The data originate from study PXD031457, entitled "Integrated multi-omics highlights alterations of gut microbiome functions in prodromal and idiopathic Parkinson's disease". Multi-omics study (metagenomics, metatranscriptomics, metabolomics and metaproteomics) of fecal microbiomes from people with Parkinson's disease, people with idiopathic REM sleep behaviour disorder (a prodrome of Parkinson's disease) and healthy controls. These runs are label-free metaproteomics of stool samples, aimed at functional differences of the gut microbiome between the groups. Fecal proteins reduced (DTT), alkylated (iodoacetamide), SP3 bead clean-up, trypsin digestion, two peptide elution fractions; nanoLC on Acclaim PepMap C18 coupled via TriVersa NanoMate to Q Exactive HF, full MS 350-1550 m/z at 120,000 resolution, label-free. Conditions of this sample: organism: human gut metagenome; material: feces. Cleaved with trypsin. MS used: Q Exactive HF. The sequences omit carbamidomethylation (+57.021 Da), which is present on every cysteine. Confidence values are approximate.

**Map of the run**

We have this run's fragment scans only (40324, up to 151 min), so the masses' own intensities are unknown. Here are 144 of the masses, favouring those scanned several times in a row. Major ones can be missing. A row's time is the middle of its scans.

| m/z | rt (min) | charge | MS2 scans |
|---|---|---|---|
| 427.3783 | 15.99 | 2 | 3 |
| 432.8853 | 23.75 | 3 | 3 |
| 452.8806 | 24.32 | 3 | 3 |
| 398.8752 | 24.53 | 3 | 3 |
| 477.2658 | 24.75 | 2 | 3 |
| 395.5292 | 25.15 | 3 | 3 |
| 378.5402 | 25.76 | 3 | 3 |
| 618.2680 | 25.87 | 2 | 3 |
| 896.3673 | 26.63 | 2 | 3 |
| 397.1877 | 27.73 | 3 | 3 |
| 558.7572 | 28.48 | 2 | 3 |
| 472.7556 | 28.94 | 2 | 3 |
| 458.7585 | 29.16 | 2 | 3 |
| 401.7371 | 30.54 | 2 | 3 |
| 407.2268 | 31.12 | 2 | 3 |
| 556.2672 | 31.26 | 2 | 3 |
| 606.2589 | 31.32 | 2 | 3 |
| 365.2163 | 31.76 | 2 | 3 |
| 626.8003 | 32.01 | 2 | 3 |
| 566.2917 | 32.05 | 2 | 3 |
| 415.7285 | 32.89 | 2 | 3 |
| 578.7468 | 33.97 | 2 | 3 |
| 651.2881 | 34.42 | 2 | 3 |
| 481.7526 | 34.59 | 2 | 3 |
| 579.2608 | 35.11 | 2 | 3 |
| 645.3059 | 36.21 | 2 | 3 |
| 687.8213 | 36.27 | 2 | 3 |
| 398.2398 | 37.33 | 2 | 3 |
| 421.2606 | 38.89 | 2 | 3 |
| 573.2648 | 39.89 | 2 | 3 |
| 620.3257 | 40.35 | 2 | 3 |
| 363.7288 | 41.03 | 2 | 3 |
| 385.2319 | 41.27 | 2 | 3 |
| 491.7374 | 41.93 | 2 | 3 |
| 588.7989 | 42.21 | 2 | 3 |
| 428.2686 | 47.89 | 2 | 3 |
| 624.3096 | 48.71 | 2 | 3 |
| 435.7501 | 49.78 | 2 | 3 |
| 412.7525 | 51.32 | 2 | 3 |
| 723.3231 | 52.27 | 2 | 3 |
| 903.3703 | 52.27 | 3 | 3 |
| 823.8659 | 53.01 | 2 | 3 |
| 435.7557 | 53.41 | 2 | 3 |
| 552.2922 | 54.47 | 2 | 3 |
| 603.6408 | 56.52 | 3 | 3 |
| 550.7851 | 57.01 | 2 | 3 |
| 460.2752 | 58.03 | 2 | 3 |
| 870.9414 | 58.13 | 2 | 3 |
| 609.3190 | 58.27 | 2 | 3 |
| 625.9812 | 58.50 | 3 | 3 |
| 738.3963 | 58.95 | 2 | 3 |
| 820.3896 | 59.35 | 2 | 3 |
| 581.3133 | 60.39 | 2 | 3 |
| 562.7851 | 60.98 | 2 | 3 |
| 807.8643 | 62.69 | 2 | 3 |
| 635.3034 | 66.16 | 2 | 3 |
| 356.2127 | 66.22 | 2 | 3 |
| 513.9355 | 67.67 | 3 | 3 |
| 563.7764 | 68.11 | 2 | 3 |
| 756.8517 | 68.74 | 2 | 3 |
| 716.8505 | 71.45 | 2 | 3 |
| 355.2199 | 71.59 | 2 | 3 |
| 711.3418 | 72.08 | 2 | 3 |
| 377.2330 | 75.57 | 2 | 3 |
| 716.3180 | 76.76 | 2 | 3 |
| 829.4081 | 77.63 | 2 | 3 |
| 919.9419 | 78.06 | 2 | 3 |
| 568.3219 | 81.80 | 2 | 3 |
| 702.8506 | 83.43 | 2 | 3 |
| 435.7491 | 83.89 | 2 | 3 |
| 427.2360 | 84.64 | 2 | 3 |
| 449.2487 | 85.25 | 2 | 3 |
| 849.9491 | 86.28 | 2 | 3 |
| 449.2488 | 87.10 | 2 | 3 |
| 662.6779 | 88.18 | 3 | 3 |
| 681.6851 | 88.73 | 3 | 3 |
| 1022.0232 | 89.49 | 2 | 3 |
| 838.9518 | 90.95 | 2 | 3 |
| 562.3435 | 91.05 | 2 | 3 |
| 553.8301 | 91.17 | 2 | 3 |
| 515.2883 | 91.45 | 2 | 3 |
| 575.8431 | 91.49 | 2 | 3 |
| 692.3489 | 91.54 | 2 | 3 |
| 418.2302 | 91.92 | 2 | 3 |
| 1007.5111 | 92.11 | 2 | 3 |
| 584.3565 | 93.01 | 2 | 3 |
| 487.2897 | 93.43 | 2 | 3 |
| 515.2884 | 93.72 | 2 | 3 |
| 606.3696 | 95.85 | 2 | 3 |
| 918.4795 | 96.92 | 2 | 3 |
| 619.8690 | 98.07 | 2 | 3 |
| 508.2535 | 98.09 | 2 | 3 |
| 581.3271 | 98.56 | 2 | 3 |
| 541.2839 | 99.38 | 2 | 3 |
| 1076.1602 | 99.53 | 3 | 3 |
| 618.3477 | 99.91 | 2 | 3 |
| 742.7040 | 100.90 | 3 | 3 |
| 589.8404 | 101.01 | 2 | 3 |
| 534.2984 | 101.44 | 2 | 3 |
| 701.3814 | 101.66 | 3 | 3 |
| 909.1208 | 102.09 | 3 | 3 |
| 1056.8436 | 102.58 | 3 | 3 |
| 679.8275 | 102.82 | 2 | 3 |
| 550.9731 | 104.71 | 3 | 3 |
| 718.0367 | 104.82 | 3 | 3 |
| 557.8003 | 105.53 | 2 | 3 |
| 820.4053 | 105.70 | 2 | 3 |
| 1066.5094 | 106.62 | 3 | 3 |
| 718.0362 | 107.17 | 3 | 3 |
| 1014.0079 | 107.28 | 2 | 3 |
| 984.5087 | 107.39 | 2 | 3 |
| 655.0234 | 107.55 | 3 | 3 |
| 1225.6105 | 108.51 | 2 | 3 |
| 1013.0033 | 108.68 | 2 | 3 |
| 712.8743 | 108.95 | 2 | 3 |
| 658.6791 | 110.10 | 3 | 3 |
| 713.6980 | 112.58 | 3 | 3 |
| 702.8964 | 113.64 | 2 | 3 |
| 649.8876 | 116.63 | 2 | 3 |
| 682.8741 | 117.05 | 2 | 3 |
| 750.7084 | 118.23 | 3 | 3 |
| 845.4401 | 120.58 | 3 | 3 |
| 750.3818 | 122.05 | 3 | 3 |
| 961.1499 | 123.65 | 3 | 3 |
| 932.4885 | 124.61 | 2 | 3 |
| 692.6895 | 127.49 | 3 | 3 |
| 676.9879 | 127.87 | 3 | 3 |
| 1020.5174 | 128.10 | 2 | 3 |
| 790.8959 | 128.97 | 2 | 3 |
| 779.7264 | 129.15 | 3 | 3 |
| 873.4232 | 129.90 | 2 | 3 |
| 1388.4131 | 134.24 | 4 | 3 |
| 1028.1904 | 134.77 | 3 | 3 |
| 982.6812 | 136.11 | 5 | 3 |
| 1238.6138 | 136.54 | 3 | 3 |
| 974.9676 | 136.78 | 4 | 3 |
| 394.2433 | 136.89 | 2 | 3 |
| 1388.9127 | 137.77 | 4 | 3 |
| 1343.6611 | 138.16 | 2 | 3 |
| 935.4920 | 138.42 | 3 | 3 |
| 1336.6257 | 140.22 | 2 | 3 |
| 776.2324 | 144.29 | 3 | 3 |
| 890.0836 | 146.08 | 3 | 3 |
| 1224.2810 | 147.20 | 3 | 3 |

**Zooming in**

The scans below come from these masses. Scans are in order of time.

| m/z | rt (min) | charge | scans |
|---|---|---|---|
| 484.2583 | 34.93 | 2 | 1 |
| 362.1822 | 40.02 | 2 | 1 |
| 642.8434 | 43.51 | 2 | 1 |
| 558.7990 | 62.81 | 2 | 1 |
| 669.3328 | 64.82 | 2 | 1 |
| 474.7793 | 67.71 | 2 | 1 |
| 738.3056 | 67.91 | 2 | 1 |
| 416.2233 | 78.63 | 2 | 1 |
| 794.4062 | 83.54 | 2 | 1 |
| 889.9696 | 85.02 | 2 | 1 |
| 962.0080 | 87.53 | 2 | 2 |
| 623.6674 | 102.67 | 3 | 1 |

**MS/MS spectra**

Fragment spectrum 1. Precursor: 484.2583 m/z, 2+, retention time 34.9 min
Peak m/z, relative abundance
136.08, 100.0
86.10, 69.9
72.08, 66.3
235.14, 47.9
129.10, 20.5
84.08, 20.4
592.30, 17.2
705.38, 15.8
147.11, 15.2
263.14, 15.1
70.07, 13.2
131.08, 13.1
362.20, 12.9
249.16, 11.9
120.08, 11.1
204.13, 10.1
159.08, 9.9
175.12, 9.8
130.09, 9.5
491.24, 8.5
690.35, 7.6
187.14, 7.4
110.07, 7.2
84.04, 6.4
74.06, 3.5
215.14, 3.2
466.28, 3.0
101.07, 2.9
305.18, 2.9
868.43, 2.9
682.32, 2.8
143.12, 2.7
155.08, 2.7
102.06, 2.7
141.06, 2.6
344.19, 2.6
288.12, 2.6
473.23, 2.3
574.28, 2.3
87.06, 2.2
Identified fragments:
imm Y 136.08
imm L/I 86.10
imm V 72.08
a2 235.14
y1-H2O 129.10
imm K-NH3 84.08
y6 592.30
y7 705.38
y1 147.11
b2 263.14
int(GT-CO) 131.08
y4 362.20
y2 204.13
int(GT) 159.08
y1-NH3 130.09
y5 491.24
int(LT-CO) 187.14
imm E-H2O 84.04
imm T 74.06
int(LT) 215.14
y3 305.18
y8 868.43
imm E 102.06
int(GT-H2O) 141.06
y4-H2O 344.19
int(TEG) 288.12
y5-H2O 473.23
y6-H2O 574.28
Hits:
1. VYLTEGTGK, almost certain, 99%

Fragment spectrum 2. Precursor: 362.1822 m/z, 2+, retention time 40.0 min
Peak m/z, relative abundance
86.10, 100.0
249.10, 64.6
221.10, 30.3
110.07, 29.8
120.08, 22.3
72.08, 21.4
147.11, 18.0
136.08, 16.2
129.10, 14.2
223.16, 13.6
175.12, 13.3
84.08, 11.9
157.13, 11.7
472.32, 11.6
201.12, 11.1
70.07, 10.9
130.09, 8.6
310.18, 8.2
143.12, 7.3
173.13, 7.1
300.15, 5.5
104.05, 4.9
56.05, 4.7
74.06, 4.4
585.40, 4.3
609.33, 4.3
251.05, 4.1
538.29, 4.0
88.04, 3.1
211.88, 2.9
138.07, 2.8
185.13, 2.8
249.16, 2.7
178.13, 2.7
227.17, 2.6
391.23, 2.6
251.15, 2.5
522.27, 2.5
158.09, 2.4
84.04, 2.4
Identified fragments: nothing assigned
Hits: no reliable match

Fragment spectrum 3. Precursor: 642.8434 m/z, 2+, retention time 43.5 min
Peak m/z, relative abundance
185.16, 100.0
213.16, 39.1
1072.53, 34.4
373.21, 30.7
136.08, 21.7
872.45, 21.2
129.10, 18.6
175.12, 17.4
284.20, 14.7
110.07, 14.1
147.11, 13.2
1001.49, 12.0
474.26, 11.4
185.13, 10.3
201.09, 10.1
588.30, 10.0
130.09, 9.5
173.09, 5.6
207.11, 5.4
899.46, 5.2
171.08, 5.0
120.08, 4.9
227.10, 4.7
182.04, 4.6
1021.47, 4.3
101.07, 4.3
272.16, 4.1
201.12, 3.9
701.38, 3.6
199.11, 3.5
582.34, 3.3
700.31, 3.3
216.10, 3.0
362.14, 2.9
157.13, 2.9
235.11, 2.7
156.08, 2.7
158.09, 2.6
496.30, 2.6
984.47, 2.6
Identified fragments:
a2 185.16
b2 213.16
y10 1072.53
y3 373.21
y8 872.45
y1-H2O 129.10
b3 284.20
y1 147.11
y9 1001.49
y4 474.26
int(IA) 185.13
int(AE) 201.09
y5 588.30
y1-NH3 130.09
int(AE-CO) 173.09
int(PE) 227.10
y6 701.38
int(TP) 199.11
int(NT) 216.10
int(IA-CO) 157.13
y9-NH3 984.47
Hits:
1. VIAEGNINTPEK, almost certain, 99%

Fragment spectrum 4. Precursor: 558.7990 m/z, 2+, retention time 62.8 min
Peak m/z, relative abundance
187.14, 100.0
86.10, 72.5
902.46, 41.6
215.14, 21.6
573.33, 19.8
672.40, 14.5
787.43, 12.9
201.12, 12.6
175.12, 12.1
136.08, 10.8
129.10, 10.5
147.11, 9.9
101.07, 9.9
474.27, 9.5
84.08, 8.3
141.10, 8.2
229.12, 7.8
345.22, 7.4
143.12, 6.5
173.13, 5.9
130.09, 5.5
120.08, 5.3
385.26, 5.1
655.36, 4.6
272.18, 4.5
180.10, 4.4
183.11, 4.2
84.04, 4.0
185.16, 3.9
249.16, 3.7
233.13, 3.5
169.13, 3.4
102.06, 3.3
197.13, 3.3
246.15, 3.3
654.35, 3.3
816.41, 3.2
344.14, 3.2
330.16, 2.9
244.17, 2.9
Identified fragments:
a2 187.14
imm L/I 86.10
y8 902.46
b2 215.14
y5 573.33
y6 672.40
y7 787.43
int(LD-CO) 201.12
y1 175.12
y4 474.27
int(LD) 229.12
y3 345.22
imm E-H2O 84.04
imm E 102.06
b2-H2O 197.13
y2 246.15
int(LDD) 344.14
b3 330.16
Hits:
1. TLDDVVEVAR, almost certain, 99%

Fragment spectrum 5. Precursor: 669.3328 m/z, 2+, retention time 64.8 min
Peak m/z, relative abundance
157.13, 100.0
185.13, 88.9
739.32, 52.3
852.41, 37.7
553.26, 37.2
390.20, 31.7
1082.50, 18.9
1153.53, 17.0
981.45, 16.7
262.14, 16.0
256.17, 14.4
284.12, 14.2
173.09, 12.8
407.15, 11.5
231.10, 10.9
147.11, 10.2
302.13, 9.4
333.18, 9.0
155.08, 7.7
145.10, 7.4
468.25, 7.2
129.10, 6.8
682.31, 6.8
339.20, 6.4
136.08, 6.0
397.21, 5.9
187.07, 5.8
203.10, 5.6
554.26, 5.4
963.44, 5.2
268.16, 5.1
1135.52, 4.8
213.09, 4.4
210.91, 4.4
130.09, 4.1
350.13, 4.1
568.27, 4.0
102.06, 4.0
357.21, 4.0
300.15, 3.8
Identified fragments:
a2 157.13
b2 185.13
y7 739.32
y8 852.41
y5 553.26
y4 390.20
y10 1082.50
y11 1153.53
y9 981.45
y2 262.14
b3 256.17
int(ATE-H2O) 284.12
int(AT) 173.09
int(GEYG) 407.15
int(TE) 231.10
y1 147.11
int(ATE) 302.13
y3 333.18
int(AT-H2O) 155.08
int(AT-CO) 145.10
b5-H2O 468.25
y1-H2O 129.10
y6 682.31
b4-H2O 339.20
imm Y 136.08
int(GE) 187.07
int(TE-CO) 203.10
y5 M+1 554.26
y9-H2O 963.44
y11-H2O 1135.52
int(TE-H2O) 213.09
y1-NH3 130.09
int(GEY) 350.13
y11-H2O++ 568.27
imm E 102.06
b4 357.21
int(ELG) 300.15
Hits:
1. ALATELGEYGADK, almost certain, 99%

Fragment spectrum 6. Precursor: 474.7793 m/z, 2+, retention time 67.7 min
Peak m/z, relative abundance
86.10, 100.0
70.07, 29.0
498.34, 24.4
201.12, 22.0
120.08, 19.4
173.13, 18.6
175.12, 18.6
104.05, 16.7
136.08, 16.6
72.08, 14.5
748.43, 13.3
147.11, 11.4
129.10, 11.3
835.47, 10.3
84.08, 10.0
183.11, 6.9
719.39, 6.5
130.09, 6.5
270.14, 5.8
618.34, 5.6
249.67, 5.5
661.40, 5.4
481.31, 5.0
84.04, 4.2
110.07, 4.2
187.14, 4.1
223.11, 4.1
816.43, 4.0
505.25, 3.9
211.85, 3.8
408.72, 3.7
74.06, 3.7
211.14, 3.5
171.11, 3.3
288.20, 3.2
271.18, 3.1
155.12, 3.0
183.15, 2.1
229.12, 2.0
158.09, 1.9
Identified fragments:
imm L/I 86.10
imm P 70.07
y4 498.34
b2 201.12
a2 173.13
y1 175.12
imm Y 136.08
y6 748.43
y7 835.47
b2-H2O 183.11
b3-H2O 270.14
y4++ 249.67
y5 661.40
y4-NH3 481.31
int(PL) 211.14
y2 288.20
y2-NH3 271.18
int(PL-CO) 183.15
y1-NH3 158.09
Hits:
1. LSSYPLLR, almost certain, 99%

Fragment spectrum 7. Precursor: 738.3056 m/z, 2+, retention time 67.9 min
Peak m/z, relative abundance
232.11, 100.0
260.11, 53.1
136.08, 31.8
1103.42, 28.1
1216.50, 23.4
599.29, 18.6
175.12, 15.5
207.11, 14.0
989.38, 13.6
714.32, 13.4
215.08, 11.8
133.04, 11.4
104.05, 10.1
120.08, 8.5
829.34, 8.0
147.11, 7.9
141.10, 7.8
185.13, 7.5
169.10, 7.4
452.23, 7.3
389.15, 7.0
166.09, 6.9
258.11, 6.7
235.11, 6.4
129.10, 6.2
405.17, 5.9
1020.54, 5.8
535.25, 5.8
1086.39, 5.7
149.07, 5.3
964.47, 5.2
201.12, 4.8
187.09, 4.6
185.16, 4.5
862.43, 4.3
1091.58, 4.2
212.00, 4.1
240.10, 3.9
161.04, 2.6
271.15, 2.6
Identified fragments:
a2 232.11
b2 260.11
imm Y 136.08
y8 1103.42
y9 1216.50
y4 599.29
y1 175.12
y7 989.38
y5 714.32
a1 133.04
imm F 120.08
y6 829.34
y3 452.23
y8-NH3 1086.39
y2-H2O 271.15
Hits:
1. CVINCDDFYNR, almost certain, 99%

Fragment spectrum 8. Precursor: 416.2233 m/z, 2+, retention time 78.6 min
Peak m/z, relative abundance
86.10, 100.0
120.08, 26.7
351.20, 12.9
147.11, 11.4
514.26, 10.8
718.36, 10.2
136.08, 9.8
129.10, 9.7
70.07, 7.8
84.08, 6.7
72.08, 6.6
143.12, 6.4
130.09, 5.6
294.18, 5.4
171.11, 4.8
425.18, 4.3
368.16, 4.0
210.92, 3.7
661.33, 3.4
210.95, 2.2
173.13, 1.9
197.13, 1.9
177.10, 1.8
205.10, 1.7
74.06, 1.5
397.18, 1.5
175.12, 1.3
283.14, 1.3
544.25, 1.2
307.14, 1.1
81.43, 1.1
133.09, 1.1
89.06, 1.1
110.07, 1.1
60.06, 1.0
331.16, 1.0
Identified fragments:
imm L/I 86.10
imm F 120.08
y3 351.20
y1 147.11
y4 514.26
y6 718.36
imm Y 136.08
y1-H2O 129.10
imm K-NH3 84.08
a2 143.12
y1-NH3 130.09
y2 294.18
b2 171.11
int(GFYG) 425.18
int(GFY) 368.16
y5 661.33
int(GF-CO) 177.10
int(GF) 205.10
Hits:
1. LGFYGFK, almost certain, 99%

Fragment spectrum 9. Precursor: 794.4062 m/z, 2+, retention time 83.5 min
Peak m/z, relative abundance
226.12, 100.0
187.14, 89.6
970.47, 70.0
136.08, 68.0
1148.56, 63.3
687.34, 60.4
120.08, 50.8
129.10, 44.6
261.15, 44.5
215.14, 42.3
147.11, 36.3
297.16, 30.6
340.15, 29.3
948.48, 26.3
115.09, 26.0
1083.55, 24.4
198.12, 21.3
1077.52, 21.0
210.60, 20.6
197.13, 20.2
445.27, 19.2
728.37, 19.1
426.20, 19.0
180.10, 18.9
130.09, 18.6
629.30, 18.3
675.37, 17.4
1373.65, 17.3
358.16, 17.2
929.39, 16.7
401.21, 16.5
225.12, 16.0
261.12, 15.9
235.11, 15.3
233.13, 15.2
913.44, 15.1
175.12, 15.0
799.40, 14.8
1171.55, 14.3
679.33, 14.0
Identified fragments:
int(PQ) 226.12
a2 187.14
y10 1148.56
y12++ 687.34
y1-H2O 129.10
y2 261.15
b2 215.14
y1 147.11
int(PQA) 297.16
y8 948.48
int(PQ-CO) 198.12
y9 1077.52
b2-H2O 197.13
y4 445.27
int(PQAE) 426.20
y1-NH3 130.09
y6 675.37
y12 1373.65
b8 913.44
Hits:
1. TIPQAECLTEALNK, almost certain, 99%

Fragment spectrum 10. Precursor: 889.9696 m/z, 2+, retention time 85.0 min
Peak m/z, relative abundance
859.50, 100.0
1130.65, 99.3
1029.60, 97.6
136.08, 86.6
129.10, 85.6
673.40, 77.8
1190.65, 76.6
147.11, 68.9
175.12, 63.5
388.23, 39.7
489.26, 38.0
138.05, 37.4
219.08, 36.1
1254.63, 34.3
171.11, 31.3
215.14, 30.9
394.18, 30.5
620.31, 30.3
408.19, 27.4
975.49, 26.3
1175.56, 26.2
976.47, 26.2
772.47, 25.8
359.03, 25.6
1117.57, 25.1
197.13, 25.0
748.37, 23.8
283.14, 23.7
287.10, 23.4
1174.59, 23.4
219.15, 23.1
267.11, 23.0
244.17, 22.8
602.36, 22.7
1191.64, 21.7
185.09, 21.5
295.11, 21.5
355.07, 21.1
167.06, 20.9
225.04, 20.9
Identified fragments:
y8 859.50
y11 1130.65
y10 1029.60
y6 673.40
y1 175.12
y3 388.23
y7 772.47
a3 244.17
y5 602.36
Hits:
1. SAIETM(ox)TGLSVATINVR, almost certain, 99%

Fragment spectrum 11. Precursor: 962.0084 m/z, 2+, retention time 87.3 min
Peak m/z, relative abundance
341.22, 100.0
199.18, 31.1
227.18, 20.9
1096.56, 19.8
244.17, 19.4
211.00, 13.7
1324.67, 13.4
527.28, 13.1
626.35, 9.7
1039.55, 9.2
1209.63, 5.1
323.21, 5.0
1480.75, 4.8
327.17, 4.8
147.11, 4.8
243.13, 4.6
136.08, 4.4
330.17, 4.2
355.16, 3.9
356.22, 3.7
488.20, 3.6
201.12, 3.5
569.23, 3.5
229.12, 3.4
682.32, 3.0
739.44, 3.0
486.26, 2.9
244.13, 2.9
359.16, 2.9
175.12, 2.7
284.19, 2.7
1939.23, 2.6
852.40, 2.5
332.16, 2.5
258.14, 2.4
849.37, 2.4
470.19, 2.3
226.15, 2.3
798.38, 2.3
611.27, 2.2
Identified fragments:
y3 341.22
a2 199.18
b2 227.18
y11 1096.56
y2 244.17
y13 1324.67
y5 527.28
y6 626.35
y10 1039.55
y12 1209.63
y3-H2O 323.21
y15 1480.75
y1 147.11
int(LE) 243.13
int(LES) 330.17
b3 356.22
int(DL-CO) 201.12
int(DL) 229.12
y7 739.44
int(SGVD) 359.16
y2-H2O 226.15
Hits:
1. LLESGVDLGGNELVGEPPK, almost certain, 99%

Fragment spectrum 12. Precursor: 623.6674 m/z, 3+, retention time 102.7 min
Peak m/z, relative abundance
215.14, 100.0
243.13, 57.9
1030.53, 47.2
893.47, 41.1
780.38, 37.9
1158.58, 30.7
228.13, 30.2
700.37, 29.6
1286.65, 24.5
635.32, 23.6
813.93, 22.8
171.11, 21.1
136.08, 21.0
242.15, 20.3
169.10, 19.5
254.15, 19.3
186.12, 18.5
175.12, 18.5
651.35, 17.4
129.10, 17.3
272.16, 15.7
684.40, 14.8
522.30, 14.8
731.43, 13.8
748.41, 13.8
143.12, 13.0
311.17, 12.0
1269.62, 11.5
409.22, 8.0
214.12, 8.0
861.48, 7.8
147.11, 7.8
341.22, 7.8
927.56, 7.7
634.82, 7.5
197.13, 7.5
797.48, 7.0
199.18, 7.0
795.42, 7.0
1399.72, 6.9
Identified fragments:
a2 215.14
b2 243.13
y8 1030.53
y7 893.47
y6 780.38
y9 1158.58
int(AGV) 228.13
y11++ 700.37
y10 1286.65
y10-NH3++ 635.32
y14++ 813.93
int(LQ) 242.15
y1 175.12
y5 651.35
y4 522.30
y10-NH3 1269.62
y3 409.22
int(VLQ) 341.22
y10-H2O++ 634.82
y11 1399.72
Hits:
1. LEAGVLQQHLEEISFR, almost certain, 99%

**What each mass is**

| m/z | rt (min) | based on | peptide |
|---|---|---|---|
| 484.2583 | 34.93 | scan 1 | VYLTEGTGK |
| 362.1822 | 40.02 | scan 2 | not assigned |
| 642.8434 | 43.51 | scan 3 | VIAEGNINTPEK |
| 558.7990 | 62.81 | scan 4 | TLDDVVEVAR |
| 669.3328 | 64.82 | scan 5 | ALATELGEYGADK |
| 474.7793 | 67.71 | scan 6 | LSSYPLLR |
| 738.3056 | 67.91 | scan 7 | CVINCDDFYNR |
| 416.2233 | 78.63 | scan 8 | LGFYGFK |
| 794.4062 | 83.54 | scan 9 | TIPQAECLTEALNK |
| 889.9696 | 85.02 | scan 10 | SAIETM(ox)TGLSVATINVR |
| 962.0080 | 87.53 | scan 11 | LLESGVDLGGNELVGEPPK |
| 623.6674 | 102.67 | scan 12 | LEAGVLQQHLEEISFR |